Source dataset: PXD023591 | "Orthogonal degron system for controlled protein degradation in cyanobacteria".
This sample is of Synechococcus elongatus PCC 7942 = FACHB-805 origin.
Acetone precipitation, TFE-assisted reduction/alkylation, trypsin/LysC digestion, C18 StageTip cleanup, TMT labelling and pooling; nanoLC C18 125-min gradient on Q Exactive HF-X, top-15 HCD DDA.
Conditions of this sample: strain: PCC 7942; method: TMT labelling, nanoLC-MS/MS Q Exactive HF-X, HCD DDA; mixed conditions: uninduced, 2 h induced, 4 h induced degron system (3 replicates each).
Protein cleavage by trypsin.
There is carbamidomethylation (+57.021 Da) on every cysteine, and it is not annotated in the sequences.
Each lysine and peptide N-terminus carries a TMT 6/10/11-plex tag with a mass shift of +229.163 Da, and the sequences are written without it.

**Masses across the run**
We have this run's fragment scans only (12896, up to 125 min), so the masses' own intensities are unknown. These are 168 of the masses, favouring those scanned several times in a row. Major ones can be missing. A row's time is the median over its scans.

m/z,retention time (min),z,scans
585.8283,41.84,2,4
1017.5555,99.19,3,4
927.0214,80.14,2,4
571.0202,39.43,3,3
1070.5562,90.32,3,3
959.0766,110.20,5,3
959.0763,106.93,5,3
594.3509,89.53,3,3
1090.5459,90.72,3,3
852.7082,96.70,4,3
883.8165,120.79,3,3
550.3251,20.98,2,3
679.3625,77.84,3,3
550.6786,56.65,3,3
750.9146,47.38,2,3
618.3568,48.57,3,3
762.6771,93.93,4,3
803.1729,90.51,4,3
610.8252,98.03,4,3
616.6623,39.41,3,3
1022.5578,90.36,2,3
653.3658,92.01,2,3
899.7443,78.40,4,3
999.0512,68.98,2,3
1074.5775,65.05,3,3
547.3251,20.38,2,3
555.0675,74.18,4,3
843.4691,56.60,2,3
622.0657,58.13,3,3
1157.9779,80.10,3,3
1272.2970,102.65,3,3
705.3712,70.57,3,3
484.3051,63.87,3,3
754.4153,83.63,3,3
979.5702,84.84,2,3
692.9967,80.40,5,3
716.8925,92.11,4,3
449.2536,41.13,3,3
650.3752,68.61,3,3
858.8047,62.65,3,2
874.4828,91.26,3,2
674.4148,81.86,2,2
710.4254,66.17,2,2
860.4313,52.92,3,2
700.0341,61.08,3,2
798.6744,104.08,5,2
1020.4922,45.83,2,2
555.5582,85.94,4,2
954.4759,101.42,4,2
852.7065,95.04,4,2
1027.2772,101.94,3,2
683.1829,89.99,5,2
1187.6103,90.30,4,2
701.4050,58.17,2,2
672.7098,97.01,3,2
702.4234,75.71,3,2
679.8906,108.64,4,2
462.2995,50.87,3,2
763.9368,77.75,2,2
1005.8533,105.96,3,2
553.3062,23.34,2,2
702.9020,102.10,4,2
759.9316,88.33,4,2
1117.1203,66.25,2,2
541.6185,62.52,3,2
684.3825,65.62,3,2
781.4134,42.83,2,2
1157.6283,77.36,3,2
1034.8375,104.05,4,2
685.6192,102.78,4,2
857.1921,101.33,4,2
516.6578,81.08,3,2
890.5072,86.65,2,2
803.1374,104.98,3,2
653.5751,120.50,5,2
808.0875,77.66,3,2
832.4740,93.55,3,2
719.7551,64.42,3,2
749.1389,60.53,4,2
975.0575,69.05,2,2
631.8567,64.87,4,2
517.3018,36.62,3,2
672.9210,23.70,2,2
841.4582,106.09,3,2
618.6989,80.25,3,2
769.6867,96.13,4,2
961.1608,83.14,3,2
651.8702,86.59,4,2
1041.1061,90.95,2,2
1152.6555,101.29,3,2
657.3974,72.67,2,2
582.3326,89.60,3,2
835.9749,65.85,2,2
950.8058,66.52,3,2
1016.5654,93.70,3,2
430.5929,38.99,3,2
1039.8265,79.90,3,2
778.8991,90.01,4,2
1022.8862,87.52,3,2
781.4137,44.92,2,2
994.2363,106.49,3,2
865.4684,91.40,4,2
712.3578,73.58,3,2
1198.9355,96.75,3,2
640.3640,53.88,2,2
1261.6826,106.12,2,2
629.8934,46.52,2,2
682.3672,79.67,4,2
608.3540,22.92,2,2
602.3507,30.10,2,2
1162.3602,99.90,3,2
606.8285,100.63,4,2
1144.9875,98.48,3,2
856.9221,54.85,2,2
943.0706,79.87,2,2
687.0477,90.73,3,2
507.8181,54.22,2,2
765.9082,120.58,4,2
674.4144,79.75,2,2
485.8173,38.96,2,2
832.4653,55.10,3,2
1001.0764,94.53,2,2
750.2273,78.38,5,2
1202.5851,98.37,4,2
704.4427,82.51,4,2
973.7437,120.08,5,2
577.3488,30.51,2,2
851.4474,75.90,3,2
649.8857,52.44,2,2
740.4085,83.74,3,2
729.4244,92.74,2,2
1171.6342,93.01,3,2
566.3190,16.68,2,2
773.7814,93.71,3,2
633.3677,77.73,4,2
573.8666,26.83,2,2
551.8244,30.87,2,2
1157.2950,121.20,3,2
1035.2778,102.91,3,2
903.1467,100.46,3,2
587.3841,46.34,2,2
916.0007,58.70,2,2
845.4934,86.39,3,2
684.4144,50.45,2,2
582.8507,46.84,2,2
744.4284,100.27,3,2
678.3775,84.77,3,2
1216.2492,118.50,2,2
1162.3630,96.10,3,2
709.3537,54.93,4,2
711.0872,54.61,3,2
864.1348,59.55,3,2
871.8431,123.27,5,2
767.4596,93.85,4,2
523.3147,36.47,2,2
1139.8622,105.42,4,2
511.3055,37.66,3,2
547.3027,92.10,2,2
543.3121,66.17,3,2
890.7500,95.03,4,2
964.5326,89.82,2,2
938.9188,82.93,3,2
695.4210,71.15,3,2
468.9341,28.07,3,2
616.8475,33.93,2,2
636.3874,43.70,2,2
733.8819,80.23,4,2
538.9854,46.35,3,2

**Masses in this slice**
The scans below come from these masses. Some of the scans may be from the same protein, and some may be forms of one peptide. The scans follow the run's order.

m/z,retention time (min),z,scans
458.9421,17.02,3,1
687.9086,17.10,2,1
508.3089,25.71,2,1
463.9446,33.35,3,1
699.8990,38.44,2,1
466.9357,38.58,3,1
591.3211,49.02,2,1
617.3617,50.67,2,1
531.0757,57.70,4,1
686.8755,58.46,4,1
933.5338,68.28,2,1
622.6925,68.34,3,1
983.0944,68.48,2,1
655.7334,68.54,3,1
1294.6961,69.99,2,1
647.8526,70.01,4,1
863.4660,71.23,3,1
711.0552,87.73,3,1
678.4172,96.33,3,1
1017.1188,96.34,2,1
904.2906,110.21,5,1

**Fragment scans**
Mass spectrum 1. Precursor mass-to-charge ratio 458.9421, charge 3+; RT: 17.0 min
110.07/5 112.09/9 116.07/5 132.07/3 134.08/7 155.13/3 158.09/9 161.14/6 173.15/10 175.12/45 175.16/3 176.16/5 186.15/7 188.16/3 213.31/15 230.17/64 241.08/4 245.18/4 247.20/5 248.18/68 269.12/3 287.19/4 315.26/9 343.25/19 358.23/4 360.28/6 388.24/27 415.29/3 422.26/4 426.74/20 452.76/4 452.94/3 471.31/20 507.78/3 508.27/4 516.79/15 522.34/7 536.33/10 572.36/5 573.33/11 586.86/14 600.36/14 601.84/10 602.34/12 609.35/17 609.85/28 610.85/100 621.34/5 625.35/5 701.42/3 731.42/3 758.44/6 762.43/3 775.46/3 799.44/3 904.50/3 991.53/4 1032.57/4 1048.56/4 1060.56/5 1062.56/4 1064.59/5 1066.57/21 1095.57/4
Top hit: IQEGGKER
Confidence: 0.99
Other possibilities: nothing close
Fragment assignments: 230.17 -> tag ion, 175.12 -> y1, 388.24 -> y5^2, 471.31 -> b2, 343.25 -> b1, 516.79 -> y7^2, 600.36 -> b3, 536.33 -> b6^2, 315.26 -> a1, 158.09 -> y1-NH3, 112.09 -> imm. R-NH3, 758.44 -> y5-NH3, 572.36 -> a3, 1032.57 -> y7, 508.27 -> y7-NH3^2, 452.76 -> y6^2, 507.78 -> y7-H2O^2, 775.46 -> y5, 452.94 -> precursor-H2O^3, 904.50 -> y6, 701.42 -> y4-NH3

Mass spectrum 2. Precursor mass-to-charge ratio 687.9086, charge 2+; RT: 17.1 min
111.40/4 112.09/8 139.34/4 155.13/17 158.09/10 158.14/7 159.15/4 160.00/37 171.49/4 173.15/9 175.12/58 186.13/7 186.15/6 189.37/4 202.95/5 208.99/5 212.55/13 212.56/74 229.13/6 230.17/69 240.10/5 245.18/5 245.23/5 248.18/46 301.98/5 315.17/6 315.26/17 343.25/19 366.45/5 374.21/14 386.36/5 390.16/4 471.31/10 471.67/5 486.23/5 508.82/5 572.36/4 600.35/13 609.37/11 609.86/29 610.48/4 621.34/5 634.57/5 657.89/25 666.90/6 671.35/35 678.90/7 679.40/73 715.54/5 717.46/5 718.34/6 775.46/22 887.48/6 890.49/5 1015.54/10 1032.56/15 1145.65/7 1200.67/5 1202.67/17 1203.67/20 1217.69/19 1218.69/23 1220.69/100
The same neutral mass as scan 1, in a different charge state and at about the same time. Recurring here: that scan's b1, b2, b3, y1, y5 and y7.
Top hit: IQEGGKER
Confidence: 0.95
Other possibilities: nothing close
Fragment assignments: 679.40 -> precursor-NH3^2, 230.17 -> tag ion, 175.12 -> y1, 775.46 -> y5, 343.25 -> b1, 315.26 -> a1, 1032.56 -> y7, 600.35 -> b3, 471.31 -> b2, 158.09 -> y1-NH3, 1015.54 -> y7-NH3, 112.09 -> imm. R-NH3, 678.90 -> precursor-H2O^2, 887.48 -> y6-NH3, 572.36 -> a3

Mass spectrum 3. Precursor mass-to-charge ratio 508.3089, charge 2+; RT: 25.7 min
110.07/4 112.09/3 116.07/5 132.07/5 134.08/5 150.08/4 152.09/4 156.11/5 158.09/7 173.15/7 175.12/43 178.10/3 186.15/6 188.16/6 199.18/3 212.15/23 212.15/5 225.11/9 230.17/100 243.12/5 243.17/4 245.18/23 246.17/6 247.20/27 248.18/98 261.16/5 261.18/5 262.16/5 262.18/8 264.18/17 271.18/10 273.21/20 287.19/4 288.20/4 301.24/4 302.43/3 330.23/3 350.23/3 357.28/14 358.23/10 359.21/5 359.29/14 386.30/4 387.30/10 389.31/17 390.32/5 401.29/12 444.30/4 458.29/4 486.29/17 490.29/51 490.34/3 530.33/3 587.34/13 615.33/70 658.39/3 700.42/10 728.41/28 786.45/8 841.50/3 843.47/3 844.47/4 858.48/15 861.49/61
Top hit: GAQEIIR
Confidence: 0.99
Other possibilities: nothing close
Fragment assignments: 230.17 -> tag ion, 615.33 -> b4, 175.12 -> y1, 728.41 -> b5, 486.29 -> b3, 587.34 -> a4, 401.29 -> y3, 271.18 -> y2-NH3, 358.23 -> b2, 700.42 -> a5, 158.09 -> y1-NH3, 288.20 -> y2, 458.29 -> a3, 287.19 -> b1, 112.09 -> imm. R-NH3, 658.39 -> y5, 330.23 -> a2, 841.50 -> b6, 530.33 -> y4

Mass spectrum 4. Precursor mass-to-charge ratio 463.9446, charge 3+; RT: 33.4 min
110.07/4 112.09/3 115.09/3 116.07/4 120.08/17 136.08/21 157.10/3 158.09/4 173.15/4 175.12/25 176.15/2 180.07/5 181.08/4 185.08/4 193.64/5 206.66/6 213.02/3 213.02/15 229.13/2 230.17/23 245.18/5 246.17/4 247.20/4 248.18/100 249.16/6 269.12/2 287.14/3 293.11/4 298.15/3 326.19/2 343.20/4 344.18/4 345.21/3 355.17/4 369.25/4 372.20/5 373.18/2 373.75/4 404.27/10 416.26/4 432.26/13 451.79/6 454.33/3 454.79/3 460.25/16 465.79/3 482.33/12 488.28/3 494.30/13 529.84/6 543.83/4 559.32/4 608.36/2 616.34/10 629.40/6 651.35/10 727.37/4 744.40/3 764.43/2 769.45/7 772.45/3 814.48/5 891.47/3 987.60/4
Top hit: RIFQGVGVER
Confidence: 0.99
Other possibilities: nothing close
Fragment assignments: 175.12 -> y1, 230.17 -> tag ion, 120.08 -> imm. F, 460.25 -> y4, 494.30 -> b7^2, 482.33 -> b2-NH3, 616.34 -> y6, 629.40 -> b3-NH3, 814.48 -> b5-NH3, 193.64 -> b1^2, 559.32 -> y5, 416.26 -> b5^2, 158.09 -> y1-NH3, 987.60 -> b7, 727.37 -> y7-NH3, 543.83 -> b8^2, 112.09 -> imm. R-NH3, 465.79 -> b6^2, 287.14 -> y2-NH3, 744.40 -> y7, 891.47 -> y8, 608.36 -> b9^2

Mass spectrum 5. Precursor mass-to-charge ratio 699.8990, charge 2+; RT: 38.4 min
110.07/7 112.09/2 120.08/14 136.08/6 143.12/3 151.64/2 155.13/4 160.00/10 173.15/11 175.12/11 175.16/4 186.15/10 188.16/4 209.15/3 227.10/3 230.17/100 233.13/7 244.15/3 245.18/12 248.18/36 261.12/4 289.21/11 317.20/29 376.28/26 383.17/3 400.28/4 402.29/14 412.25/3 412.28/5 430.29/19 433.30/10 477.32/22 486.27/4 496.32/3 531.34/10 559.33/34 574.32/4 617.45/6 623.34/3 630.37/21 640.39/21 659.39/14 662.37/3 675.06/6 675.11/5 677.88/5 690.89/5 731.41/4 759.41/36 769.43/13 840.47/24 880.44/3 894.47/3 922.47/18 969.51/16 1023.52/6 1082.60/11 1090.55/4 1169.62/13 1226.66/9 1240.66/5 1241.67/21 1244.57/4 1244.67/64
Top hit: SIEAEYTK
Confidence: 0.99
Other possibilities: nothing close
Fragment assignments: 230.17 -> tag ion, 759.41 -> b5, 559.33 -> b3, 317.20 -> b1, 376.28 -> y1, 840.47 -> y5, 477.32 -> y2, 630.37 -> b4, 640.39 -> y3, 430.29 -> b2, 922.47 -> b6, 969.51 -> y6, 402.29 -> a2, 769.43 -> y4, 289.21 -> a1, 1082.60 -> y7, 531.34 -> a3, 136.08 -> imm. Y, 1023.52 -> b7, 412.28 -> b2-H2O, 690.89 -> precursor-H2O^2, 731.41 -> a5, 894.47 -> a6

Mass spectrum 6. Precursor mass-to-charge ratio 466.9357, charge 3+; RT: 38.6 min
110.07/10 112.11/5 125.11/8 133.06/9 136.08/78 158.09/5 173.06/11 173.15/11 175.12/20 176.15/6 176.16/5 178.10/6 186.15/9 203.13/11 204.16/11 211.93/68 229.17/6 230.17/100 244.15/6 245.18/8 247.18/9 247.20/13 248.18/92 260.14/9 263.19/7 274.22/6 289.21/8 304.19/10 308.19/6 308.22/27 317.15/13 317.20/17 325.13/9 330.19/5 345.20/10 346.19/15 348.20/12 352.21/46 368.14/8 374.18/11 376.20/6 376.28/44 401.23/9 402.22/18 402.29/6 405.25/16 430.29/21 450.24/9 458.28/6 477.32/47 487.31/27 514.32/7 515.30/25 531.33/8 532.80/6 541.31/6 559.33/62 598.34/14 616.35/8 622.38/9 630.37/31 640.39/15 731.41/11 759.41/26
Same neutral mass as scan 5, in a different charge state and at about the same time. Shared peaks include scan 5's b1, b2, b3, b4, b5, y1, y2 and y3.
Top hit: SIEAEYTK
Confidence: 0.99
Other possibilities: nothing close
Fragment assignments: 230.17 -> tag ion, 136.08 -> imm. Y, 559.33 -> b3, 477.32 -> y2, 376.28 -> y1, 630.37 -> b4, 759.41 -> b5, 430.29 -> b2, 317.20 -> b1, 640.39 -> y3, 731.41 -> a5, 622.38 -> y3-H2O, 289.21 -> a1, 531.33 -> a3, 532.80 -> y7-H2O^2, 402.29 -> a2

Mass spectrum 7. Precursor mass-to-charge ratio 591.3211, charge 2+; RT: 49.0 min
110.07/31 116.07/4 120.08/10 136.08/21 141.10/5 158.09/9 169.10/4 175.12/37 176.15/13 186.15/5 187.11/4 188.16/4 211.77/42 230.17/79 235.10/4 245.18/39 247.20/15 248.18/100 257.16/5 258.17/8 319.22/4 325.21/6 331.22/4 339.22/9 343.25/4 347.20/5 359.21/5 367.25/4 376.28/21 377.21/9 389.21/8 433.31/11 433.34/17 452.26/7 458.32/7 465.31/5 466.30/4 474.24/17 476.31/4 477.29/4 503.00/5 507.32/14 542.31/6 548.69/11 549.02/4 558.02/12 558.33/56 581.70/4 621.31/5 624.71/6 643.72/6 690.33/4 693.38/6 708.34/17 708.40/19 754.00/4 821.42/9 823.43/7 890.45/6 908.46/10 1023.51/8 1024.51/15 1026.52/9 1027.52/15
Top hit: EDFSLSVR
Confidence: 0.99
Other possibilities: nothing close
Fragment assignments: 230.17 -> tag ion, 175.12 -> y1, 708.40 -> y6, 708.34 -> b4, 474.24 -> b2, 120.08 -> imm. F, 908.46 -> b6, 158.09 -> y1-NH3, 821.42 -> b5, 823.43 -> y7, 890.45 -> b6-H2O, 257.16 -> y2-NH3, 621.31 -> b3, 359.21 -> b1, 690.33 -> b4-H2O, 331.22 -> a1

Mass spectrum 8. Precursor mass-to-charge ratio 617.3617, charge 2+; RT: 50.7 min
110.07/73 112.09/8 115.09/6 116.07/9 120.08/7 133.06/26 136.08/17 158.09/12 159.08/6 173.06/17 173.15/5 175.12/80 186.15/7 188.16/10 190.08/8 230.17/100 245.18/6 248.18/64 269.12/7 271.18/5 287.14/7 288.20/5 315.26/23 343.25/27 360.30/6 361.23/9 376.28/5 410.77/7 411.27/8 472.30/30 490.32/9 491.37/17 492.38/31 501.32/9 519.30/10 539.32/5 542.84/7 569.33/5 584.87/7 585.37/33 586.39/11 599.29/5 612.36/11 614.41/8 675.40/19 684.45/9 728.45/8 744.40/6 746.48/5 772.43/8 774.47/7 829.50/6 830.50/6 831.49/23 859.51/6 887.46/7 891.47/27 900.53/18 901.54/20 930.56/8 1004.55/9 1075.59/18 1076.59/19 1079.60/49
Relative to scan 4, the neutral mass is about 156.10 Da lighter. The peaks in common include that scan's y1, y7 and y8. Moved by the same mass: scan 4's b7 to 831.49 (b6 here).
Top hit: IFQGVGVER
Confidence: 0.99
Other possibilities: nothing close
Fragment assignments: 230.17 -> tag ion, 175.12 -> y1, 343.25 -> b1, 891.47 -> y8, 831.49 -> b6, 315.26 -> a1, 675.40 -> b4, 158.09 -> y1-NH3, 490.32 -> b2, 112.09 -> imm. R-NH3, 930.56 -> b7, 287.14 -> y2-NH3, 774.47 -> b5, 120.08 -> imm. F, 744.40 -> y7, 746.48 -> a5

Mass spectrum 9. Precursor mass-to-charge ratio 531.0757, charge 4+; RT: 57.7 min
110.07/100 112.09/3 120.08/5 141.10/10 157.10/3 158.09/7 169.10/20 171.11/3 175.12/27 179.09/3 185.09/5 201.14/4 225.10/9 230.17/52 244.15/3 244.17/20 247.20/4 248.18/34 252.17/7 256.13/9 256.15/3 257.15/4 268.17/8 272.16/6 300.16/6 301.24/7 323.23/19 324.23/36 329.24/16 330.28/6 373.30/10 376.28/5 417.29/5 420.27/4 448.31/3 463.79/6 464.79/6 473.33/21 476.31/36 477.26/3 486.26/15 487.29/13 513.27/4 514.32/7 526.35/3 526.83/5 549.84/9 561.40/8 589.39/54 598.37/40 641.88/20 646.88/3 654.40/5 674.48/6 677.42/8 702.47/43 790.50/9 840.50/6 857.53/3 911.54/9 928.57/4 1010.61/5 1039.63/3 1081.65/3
Top hit: VFLLHSPAVASVQVLRR
Confidence: 0.99
Other possibilities: nothing close
Fragment assignments: 110.07 -> imm. H, 589.39 -> b3, 230.17 -> tag ion, 702.47 -> b4, 598.37 -> y11^2, 476.31 -> b2, 175.12 -> y1, 169.10 -> int PA, 641.88 -> y12^2, 329.24 -> b1, 141.10 -> int PA-CO, 911.54 -> y8-NH3, 225.10 -> int HS, 549.84 -> y10^2, 256.13 -> int SPA, 561.40 -> a3, 268.17 -> int PAV, 514.32 -> y9^2, 301.24 -> a1, 158.09 -> y1-NH3, 464.79 -> y8^2, 674.48 -> a4, 840.50 -> y7-NH3, 463.79 -> b6^2, 120.08 -> imm. F, 185.09 -> int SP, 1010.61 -> y9-NH3, 654.40 -> y5-NH3, 928.57 -> y8, 420.27 -> b5^2, 171.11 -> int AV, 157.10 -> int SP-CO, 1081.65 -> y10-NH3, 112.09 -> imm. R-NH3, 526.35 -> y4-NH3, 448.31 -> a2, 857.53 -> y7

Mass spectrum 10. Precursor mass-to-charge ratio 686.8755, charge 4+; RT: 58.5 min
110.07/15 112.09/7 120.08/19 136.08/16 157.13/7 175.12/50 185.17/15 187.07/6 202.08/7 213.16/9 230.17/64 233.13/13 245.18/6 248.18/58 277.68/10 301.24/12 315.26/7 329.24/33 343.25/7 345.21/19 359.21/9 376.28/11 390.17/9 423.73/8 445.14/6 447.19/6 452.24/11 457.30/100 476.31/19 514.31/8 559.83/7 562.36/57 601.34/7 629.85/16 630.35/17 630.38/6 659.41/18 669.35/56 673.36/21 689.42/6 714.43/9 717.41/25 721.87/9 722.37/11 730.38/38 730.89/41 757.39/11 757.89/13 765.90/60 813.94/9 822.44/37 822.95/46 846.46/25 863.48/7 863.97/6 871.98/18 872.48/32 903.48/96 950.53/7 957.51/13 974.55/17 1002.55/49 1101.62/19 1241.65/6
Top hit: VQPYEGVVIANSGGGINESITVRR
Confidence: 0.99
Other possibilities: nothing close
Fragment assignments: 457.30 -> b2, 903.48 -> b6, 230.17 -> tag ion, 765.90 -> y15^2, 175.12 -> y1, 1002.55 -> b7, 822.95 -> y16^2 M+1, 730.89 -> y14^2 M+1, 730.38 -> y14^2, 822.44 -> y16^2, 329.24 -> b1, 872.48 -> y17^2 M+1, 717.41 -> b4, 846.46 -> b5, 673.36 -> y13^2, 1101.62 -> b8, 871.98 -> y17^2, 974.55 -> a7, 630.35 -> y12^2 M+1, 136.08 -> imm. Y, 629.85 -> y12^2, 185.17 -> int VI-CO, 957.51 -> y8-NH3, 757.89 -> y15-NH3^2 M+1, 301.24 -> a1, 722.37 -> y14-NH3^2 M+1, 757.39 -> y15-NH3^2, 390.17 -> int PYE, 213.16 -> int VI, 714.43 -> y6-NH3, 813.94 -> y16-NH3^2, 721.87 -> y14-NH3^2, 514.31 -> y4-NH3, 112.09 -> imm. R-NH3, 601.34 -> y11^2, 202.08 -> int NS, 689.42 -> a4, 1241.65 -> y12-NH3, 447.19 -> int PYEG, 187.07 -> int EG

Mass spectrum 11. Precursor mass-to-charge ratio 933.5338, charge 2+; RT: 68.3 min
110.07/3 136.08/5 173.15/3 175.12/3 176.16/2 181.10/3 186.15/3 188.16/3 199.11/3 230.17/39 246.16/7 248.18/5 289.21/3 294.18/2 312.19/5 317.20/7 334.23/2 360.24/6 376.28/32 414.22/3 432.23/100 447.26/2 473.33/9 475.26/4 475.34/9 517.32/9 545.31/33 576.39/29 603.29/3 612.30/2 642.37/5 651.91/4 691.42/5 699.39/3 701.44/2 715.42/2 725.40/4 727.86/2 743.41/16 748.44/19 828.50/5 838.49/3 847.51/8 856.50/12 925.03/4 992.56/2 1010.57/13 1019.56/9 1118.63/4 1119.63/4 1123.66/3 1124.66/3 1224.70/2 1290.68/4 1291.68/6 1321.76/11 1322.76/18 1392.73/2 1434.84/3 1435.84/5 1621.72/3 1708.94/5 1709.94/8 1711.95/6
Top hit: SDLPTIYVGDTVK
Confidence: 0.99
Other possibilities: nothing close
Fragment assignments: 432.23 -> b2, 230.17 -> tag ion, 545.31 -> b3, 376.28 -> y1, 576.39 -> y3, 748.44 -> y5, 743.41 -> b5, 1010.57 -> y7, 856.50 -> b6, 1321.76 -> y10, 1019.56 -> b7, 475.34 -> y2, 517.32 -> a3, 847.51 -> y6, 317.20 -> b1, 1291.68 -> b10 M+1, 828.50 -> a6, 136.08 -> imm. Y, 691.42 -> y4, 642.37 -> b4, 312.19 -> int LPT, 1290.68 -> b10, 725.40 -> b5-H2O, 1119.63 -> b8 M+1, 1118.63 -> b8, 475.26 -> int PTIY, 838.49 -> b6-H2O, 181.10 -> int PT-H2O, 289.21 -> a1, 199.11 -> int PT, 1124.66 -> y8 M+1, 1123.66 -> y8, 414.22 -> b2-H2O, 1434.84 -> y11, 294.18 -> int LPT-H2O, 715.42 -> a5, 992.56 -> y7-H2O, 1224.70 -> y9

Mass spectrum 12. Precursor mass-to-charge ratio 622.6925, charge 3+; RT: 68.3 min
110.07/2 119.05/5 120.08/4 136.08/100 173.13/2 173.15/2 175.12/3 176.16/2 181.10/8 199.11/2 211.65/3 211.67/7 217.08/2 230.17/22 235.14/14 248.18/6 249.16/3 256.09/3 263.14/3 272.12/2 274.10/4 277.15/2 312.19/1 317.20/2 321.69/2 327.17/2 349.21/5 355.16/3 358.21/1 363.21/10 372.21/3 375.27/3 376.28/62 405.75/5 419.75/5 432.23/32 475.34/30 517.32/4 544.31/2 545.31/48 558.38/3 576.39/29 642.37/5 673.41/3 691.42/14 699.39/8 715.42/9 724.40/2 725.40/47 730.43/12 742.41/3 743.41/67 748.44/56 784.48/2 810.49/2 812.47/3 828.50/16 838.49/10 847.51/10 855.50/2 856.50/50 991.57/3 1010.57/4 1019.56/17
Same neutral mass as scan 11, in a different charge state and at about the same time. Recurring here: scan 11's b7, y1, y2, y3, y4, y5, y6 and y7.
Top hit: SDLPTIYVGDTVK
Confidence: 0.99
Other possibilities: nothing close
Fragment assignments: 136.08 -> imm. Y, 743.41 -> b5, 376.28 -> y1, 748.44 -> y5, 856.50 -> b6, 545.31 -> b3, 725.40 -> b5-H2O, 432.23 -> b2, 475.34 -> y2, 576.39 -> y3, 230.17 -> tag ion, 1019.56 -> b7, 828.50 -> a6, 691.42 -> y4, 235.14 -> int YV-CO, 730.43 -> y5-H2O, 838.49 -> b6-H2O, 847.51 -> y6, 715.42 -> a5, 181.10 -> int PT-H2O, 642.37 -> b4, 1010.57 -> y7, 274.10 -> int GDT, 517.32 -> a3, 263.14 -> int YV, 558.38 -> y3-H2O, 991.57 -> a7, 256.09 -> int GDT-H2O, 673.41 -> y4-H2O, 249.16 -> int IY-CO, 272.12 -> int VGD, 217.08 -> int DT, 317.20 -> b1, 277.15 -> int IY, 199.11 -> int PT, 312.19 -> int LPT

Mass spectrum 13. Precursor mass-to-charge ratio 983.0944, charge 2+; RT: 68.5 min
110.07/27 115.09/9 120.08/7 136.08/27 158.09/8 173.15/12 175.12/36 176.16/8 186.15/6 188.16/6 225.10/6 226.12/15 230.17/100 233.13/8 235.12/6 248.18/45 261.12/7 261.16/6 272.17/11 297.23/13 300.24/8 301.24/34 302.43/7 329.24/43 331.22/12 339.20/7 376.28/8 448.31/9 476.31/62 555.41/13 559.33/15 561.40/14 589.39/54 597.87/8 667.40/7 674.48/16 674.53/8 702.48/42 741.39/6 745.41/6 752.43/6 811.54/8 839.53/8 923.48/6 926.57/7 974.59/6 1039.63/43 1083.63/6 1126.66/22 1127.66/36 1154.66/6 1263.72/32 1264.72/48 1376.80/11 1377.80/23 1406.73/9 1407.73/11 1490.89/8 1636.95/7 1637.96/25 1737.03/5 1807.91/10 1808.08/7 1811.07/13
Relative to scan 9, this peptide measures about 156.10 Da lighter. The peaks in common include that scan's b1, b2, b3, b4 and y1.
Top hit: VFLLHSPAVASVQVLR
Confidence: 0.90
Other possibilities: nothing close
Fragment assignments: 230.17 -> tag ion, 476.31 -> b2, 589.39 -> b3, 1264.72 -> y12 M+1, 1039.63 -> y10, 329.24 -> b1, 702.48 -> b4, 175.12 -> y1, 301.24 -> a1, 1263.72 -> y12, 110.07 -> imm. H, 1126.66 -> y11, 674.48 -> a4, 561.40 -> a3, 1376.80 -> y13, 448.31 -> a2, 839.53 -> b5, 811.54 -> a5, 158.09 -> y1-NH3, 926.57 -> b6, 339.20 -> int PAVA, 1636.95 -> y15, 120.08 -> imm. F, 667.40 -> b11-H2O^2, 974.59 -> precursor-NH3^2, 261.16 -> int FL, 225.10 -> int HS

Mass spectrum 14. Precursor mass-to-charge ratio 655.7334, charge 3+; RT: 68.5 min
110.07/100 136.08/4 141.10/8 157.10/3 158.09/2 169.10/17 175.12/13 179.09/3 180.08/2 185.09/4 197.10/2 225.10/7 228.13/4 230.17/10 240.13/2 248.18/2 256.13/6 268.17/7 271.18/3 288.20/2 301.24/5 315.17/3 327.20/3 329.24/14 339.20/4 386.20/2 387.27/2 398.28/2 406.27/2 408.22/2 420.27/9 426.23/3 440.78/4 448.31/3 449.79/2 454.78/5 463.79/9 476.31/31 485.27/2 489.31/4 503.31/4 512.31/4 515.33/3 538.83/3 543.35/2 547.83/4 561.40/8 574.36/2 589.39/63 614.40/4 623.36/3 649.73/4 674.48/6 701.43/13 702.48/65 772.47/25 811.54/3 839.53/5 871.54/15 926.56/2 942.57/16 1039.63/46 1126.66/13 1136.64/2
The same neutral mass as scan 13, at another charge and at about the same time. Shared peaks include that scan's b2, b3, b4, b5, b6, y1, y10 and y11.
Top hit: VFLLHSPAVASVQVLR
Confidence: 0.99
Other possibilities: nothing close
Fragment assignments: 110.07 -> imm. H, 702.48 -> b4, 589.39 -> b3, 1039.63 -> y10, 476.31 -> b2, 772.47 -> y7, 169.10 -> int PA, 942.57 -> y9, 871.54 -> y8, 329.24 -> b1, 1126.66 -> y11, 701.43 -> y6, 175.12 -> y1, 230.17 -> tag ion, 463.79 -> b6^2, 420.27 -> b5^2, 561.40 -> a3, 141.10 -> int PA-CO, 225.10 -> int HS, 268.17 -> int PAV, 674.48 -> a4, 256.13 -> int SPA, 301.24 -> a1, 454.78 -> b6-H2O^2, 839.53 -> b5, 503.31 -> b7-H2O^2, 339.20 -> int PAVA, 185.09 -> int SP, 512.31 -> b7^2, 228.13 -> int VQ, 547.83 -> b8^2, 614.40 -> y5, 649.73 -> precursor-H2O^3, 448.31 -> a2, 515.33 -> y4, 271.18 -> y2-NH3, 157.10 -> int SP-CO, 426.23 -> int PAVAS, 315.17 -> int SVQ, 623.36 -> y12-H2O^2, 538.83 -> b8-H2O^2, 811.54 -> a5, 327.20 -> int VQV, 926.56 -> b6, 158.09 -> y1-NH3, 288.20 -> y2, 386.20 -> int ASVQ, 197.10 -> int HS-CO, 387.27 -> y3

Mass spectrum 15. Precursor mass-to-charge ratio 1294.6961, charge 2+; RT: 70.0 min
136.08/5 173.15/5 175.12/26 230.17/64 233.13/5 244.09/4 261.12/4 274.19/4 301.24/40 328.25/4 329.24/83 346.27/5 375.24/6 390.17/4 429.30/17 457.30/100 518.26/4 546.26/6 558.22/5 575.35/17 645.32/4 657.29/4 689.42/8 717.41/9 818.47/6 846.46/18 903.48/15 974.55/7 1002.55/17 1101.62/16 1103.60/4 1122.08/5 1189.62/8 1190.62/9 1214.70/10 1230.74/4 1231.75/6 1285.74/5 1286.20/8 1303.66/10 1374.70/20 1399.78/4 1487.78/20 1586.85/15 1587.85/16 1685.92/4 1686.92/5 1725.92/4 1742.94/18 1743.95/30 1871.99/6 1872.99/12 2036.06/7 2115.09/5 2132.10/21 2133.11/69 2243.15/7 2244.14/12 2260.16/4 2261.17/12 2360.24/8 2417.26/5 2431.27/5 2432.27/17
Against scan 10, this peptide measures about 156.10 Da lighter. Recurring here: that scan's b1, b2, b4, b5, b6, b7, b8 and y1.
Top hit: VQPYEGVVIANSGGGINESITVR
Confidence: 0.99
Other possibilities: nothing close
Fragment assignments: 457.30 -> b2, 329.24 -> b1, 230.17 -> tag ion, 301.24 -> a1, 1743.95 -> y18 M+1, 175.12 -> y1, 2132.10 -> y21, 1374.70 -> y14, 1487.78 -> y15, 846.46 -> b5, 1742.94 -> y18, 575.35 -> y5, 429.30 -> a2, 1002.55 -> b7, 1587.85 -> y16 M+1, 1101.62 -> b8, 1586.85 -> y16, 903.48 -> b6, 1872.99 -> y19 M+1, 2244.14 -> y22-NH3 M+1, 1303.66 -> y13, 1214.70 -> b9, 1190.62 -> y12 M+1, 717.41 -> b4, 1189.62 -> y12, 689.42 -> a4, 1286.20 -> precursor-NH3^2, 974.55 -> a7, 2243.15 -> y22-NH3, 546.26 -> int PYEGV, 818.47 -> a5, 1871.99 -> y19, 375.24 -> y3, 1285.74 -> b10, 136.08 -> imm. Y, 1122.08 -> y22-NH3^2, 233.13 -> int PY-CO, 1686.92 -> y17 M+1, 645.32 -> int PYEGVV, 390.17 -> int PYE, 274.19 -> y2, 2260.16 -> y22, 1685.92 -> y17, 1399.78 -> b11, 244.09 -> int NE, 1725.92 -> y18-NH3, 261.12 -> int PY

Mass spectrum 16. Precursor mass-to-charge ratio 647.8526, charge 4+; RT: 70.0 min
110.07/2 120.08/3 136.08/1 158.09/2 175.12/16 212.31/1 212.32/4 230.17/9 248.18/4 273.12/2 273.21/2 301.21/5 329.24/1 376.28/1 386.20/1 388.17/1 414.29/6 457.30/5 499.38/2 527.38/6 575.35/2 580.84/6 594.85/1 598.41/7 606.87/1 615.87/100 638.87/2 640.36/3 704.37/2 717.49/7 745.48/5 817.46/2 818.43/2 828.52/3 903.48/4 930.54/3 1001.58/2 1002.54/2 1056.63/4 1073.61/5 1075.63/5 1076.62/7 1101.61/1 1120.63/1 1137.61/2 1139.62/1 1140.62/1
The same neutral mass as scan 15, at another charge and at about the same time. Shared peaks include that scan's b1, b2, b6, b7, b8, y1 and y5.
Top hit: VQPYEGVVIANSGGGINESITVR
Confidence: 0.90
Other possibilities: nothing close
Fragment assignments: 175.12 -> y1, 230.17 -> tag ion, 1073.61 -> a8, 457.30 -> b2, 903.48 -> b6, 158.09 -> y1-NH3, 1002.54 -> b7, 818.43 -> y7, 575.35 -> y5, 1101.61 -> b8, 136.08 -> imm. Y, 329.24 -> b1
Probable co-eluting peptide: ALIAFM[+15.9949]LDR (2+, m/z 647.87): 414.29 -> b2, 527.38 -> b3, 598.41 -> b4, 745.48 -> b5, 1120.63 -> b8

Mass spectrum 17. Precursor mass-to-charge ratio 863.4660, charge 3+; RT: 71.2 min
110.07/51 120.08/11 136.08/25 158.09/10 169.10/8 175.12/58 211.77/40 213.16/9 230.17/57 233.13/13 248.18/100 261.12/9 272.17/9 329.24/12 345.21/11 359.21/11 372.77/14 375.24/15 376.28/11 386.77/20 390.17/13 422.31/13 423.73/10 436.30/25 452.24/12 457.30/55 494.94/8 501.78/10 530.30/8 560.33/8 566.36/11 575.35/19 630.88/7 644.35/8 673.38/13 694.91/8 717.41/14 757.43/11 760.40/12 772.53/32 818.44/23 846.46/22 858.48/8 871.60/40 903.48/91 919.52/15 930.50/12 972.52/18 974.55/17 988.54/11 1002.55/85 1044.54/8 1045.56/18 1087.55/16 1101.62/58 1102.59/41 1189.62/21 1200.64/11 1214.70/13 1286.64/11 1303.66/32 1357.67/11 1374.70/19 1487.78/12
The same neutral mass as scan 15, at another charge. The peaks in common include scan 15's b9, y1, y3, y5, y12, y13, y14 and y15.
Top hit: VQPYEGVVIANSGGGINESITVR
Confidence: 0.99
Other possibilities: nothing close
Fragment assignments: 903.48 -> b6, 1002.55 -> b7, 175.12 -> y1, 1101.62 -> b8, 230.17 -> tag ion, 457.30 -> b2, 1102.59 -> y11, 1303.66 -> y13, 136.08 -> imm. Y, 818.44 -> y7, 846.46 -> b5, 1189.62 -> y12, 1374.70 -> y14, 575.35 -> y5, 1045.56 -> y10, 974.55 -> a7, 375.24 -> y3, 717.41 -> b4, 233.13 -> int PY-CO, 390.17 -> int PYE, 1214.70 -> b9, 329.24 -> b1, 1487.78 -> y15, 1286.64 -> y13-NH3, 988.54 -> y9, 1357.67 -> y14-NH3, 158.09 -> y1-NH3, 213.16 -> int VI, 261.12 -> int PY

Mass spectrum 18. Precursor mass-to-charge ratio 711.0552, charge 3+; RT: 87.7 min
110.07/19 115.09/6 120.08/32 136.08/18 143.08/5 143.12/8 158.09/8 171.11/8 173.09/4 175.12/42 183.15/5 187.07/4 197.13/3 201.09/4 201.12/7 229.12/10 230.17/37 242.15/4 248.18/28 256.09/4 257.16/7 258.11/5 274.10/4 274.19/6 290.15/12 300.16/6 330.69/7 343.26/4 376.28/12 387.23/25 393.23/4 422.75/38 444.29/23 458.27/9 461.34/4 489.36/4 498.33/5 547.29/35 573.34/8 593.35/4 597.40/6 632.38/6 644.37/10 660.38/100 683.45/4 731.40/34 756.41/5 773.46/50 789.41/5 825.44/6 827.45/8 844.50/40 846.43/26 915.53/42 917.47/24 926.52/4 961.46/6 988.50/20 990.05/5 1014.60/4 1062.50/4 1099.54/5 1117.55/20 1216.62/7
Top hit: STELIAAVEAADSAEGLVR
Confidence: 0.99
Other possibilities: nothing close
Fragment assignments: 660.38 -> b4, 773.46 -> b5, 175.12 -> y1, 915.53 -> b7, 844.50 -> b6, 230.17 -> tag ion, 547.29 -> b3, 731.40 -> y7, 846.43 -> y8, 917.47 -> y9, 444.29 -> y4, 988.50 -> y10, 1117.55 -> y11, 229.12 -> int VE, 644.37 -> y6, 143.12 -> int AV-CO, 573.34 -> y5, 171.11 -> int AV, 158.09 -> y1-NH3, 201.12 -> int VE-CO, 1216.62 -> y12, 257.16 -> y2-NH3, 300.16 -> int AVE, 632.38 -> a4, 115.09 -> int AA-CO, 274.19 -> y2, 258.11 -> int AAD, 1099.54 -> y11-H2O, 143.08 -> int AA, 274.10 -> int ADS, 201.09 -> int EA, 256.09 -> int ADS-H2O, 1014.60 -> b8, 242.15 -> int AAV, 187.07 -> int AD, 173.09 -> int EA-CO

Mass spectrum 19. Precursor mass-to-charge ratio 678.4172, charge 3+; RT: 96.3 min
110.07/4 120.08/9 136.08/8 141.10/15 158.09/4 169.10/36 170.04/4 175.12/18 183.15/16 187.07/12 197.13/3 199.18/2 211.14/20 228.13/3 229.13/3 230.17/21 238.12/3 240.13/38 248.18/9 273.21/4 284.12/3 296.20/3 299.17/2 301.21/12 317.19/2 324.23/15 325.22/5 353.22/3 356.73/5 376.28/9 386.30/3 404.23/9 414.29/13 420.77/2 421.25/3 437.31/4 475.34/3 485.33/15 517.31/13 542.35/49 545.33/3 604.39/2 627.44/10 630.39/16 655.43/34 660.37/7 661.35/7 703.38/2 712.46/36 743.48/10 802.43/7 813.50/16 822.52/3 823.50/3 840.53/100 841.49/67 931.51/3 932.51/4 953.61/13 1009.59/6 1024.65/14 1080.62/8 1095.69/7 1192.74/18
Top hit: ALAGIGEPAALPLLLSAAR
Confidence: 0.99
Other possibilities: nothing close
Fragment assignments: 840.53 -> y8, 841.49 -> b7, 542.35 -> b4, 240.13 -> int PAA, 169.10 -> int PA, 712.46 -> b6, 655.43 -> b5, 230.17 -> tag ion, 211.14 -> int LP, 1192.74 -> y12, 175.12 -> y1, 183.15 -> int LP-CO, 813.50 -> a7, 630.39 -> y6, 485.33 -> b3, 324.23 -> int LPL, 141.10 -> int PA-CO, 1024.65 -> y10, 414.29 -> b2, 517.31 -> y5, 953.61 -> y9, 187.07 -> int GE, 301.21 -> b1, 627.44 -> a5, 743.48 -> y7, 404.23 -> y4, 1080.62 -> b10, 1095.69 -> y11, 1009.59 -> b9, 158.09 -> y1-NH3, 437.31 -> int LPLL, 273.21 -> a1, 353.22 -> int PAAL, 386.30 -> a2, 822.52 -> y8-H2O, 229.13 -> y2-NH3, 284.12 -> int GEP, 228.13 -> int GIG, 317.19 -> y3, 299.17 -> int AGIG, 420.77 -> y8^2

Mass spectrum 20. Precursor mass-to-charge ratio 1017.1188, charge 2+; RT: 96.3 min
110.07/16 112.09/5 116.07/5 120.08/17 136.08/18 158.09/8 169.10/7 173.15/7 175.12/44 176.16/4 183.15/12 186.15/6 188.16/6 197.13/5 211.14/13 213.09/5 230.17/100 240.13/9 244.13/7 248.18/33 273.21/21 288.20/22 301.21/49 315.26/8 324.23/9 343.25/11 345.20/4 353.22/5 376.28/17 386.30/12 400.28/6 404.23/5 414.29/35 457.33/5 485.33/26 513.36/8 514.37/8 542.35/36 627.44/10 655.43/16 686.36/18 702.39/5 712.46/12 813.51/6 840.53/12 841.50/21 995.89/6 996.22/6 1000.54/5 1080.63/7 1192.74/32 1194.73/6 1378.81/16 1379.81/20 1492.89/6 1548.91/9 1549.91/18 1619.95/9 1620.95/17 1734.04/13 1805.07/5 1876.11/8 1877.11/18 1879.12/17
Same neutral mass as scan 19, at another charge and at about the same time. The peaks in common include that scan's b5, b6, b7, b10, y1, y4, y8 and y12.
Top hit: ALAGIGEPAALPLLLSAAR
Confidence: 0.99
Other possibilities: nothing close
Fragment assignments: 230.17 -> tag ion, 301.21 -> b1, 175.12 -> y1, 542.35 -> b4, 414.29 -> b2, 1192.74 -> y12, 485.33 -> b3, 273.21 -> a1, 841.50 -> b7, 1379.81 -> y14 M+1, 1620.95 -> y17 M+1, 1378.81 -> y14, 655.43 -> b5, 211.14 -> int LP, 183.15 -> int LP-CO, 840.53 -> y8, 386.30 -> a2, 712.46 -> b6, 627.44 -> a5, 1548.91 -> y16, 1619.95 -> y17, 324.23 -> int LPL, 240.13 -> int PAA, 158.09 -> y1-NH3, 169.10 -> int PA, 1080.63 -> b10, 813.51 -> a7, 112.09 -> imm. R-NH3, 353.22 -> int PAAL, 404.23 -> y4, 457.33 -> a3

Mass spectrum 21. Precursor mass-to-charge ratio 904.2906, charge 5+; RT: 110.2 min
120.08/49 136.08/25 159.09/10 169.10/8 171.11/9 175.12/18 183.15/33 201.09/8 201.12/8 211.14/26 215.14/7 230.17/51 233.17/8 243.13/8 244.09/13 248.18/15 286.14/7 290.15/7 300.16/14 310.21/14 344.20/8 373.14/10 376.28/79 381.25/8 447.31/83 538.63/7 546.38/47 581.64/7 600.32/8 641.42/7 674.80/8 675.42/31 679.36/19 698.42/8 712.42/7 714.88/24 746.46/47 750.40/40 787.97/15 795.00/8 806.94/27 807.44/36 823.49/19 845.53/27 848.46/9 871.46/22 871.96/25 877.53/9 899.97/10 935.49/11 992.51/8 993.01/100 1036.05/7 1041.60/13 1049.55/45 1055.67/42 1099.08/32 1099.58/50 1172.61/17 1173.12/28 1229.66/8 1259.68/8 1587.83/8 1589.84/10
Top hit: AAEESREELIAALEGADLVFITAGM[+15.9949]GGGTGTGAAPIVAEVAK
Confidence: 0.90
Other possibilities: nothing close
Fragment assignments: 993.01 -> b17^2, 447.31 -> y2, 376.28 -> y1, 230.17 -> tag ion, 1099.58 -> b19^2 M+1, 120.08 -> imm. F, 746.46 -> y5, 546.38 -> y3, 1049.55 -> b18^2, 1055.67 -> y8, 750.40 -> b12^2, 807.44 -> b13^2 M+1, 183.15 -> int PI-CO, 1099.08 -> b19^2, 675.42 -> y4, 1173.12 -> b20^2 M+1, 806.94 -> b13^2, 845.53 -> y6, 211.14 -> int PI, 871.96 -> b14^2 M+1, 714.88 -> b11^2, 871.46 -> b14^2, 679.36 -> b10^2, 1172.61 -> b20^2, 310.21 -> int PIV, 300.16 -> int LEG, 244.09 -> int GAD, 935.49 -> b16^2, 899.97 -> b15^2, 373.14 -> int EGAD, 171.11 -> int VA, 243.13 -> int EL, 201.09 -> int AE, 381.25 -> int APIV, 169.10 -> int AP, 215.14 -> int IT

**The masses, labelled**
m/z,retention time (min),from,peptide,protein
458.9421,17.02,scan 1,IQEGGKER,rplS
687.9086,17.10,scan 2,IQEGGKER,rplS
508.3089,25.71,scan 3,GAQEIIR,rplS
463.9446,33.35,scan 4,RIFQGVGVER,rplS
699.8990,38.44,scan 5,SIEAEYTK,rplS
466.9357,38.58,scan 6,SIEAEYTK,rplS
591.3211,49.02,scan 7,EDFSLSVR,cpcF
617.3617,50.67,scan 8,IFQGVGVER,rplS
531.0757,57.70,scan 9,VFLLHSPAVASVQVLRR,rplS
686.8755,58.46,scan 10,VQPYEGVVIANSGGGINESITVRR,rplS
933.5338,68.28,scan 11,SDLPTIYVGDTVK,rplS
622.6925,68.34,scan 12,SDLPTIYVGDTVK,rplS
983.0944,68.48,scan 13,VFLLHSPAVASVQVLR,rplS
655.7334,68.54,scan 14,VFLLHSPAVASVQVLR,rplS
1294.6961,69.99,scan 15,VQPYEGVVIANSGGGINESITVR,rplS
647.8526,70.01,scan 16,VQPYEGVVIANSGGGINESITVR,rplS
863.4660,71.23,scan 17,VQPYEGVVIANSGGGINESITVR,rplS
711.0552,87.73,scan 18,STELIAAVEAADSAEGLVR,cpcF
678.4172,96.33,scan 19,ALAGIGEPAALPLLLSAAR,cpcF
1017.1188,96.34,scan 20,ALAGIGEPAALPLLLSAAR,cpcF
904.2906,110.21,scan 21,AAEESREELIAALEGADLVFITAGM[+15.9949]GGGTGTGAAPIVAEVAK,-

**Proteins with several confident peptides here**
- Scans 1, 2, 3, 4, 5, 6, 8, 9, 10, 11, 12, 13, 14, 15, 16 and 17: 10 peptides of Large ribosomal subunit protein bL19 (rplS, Q31K48). These scans cover residues 2-29 and 34-91 of its 120 residues.
- Scans 7, 18, 19 and 20: 3 peptides of Phycobilisome maturation protein (cpcF, Q44116). These scans cover residues 2-20 and 85-111 of its 207 residues.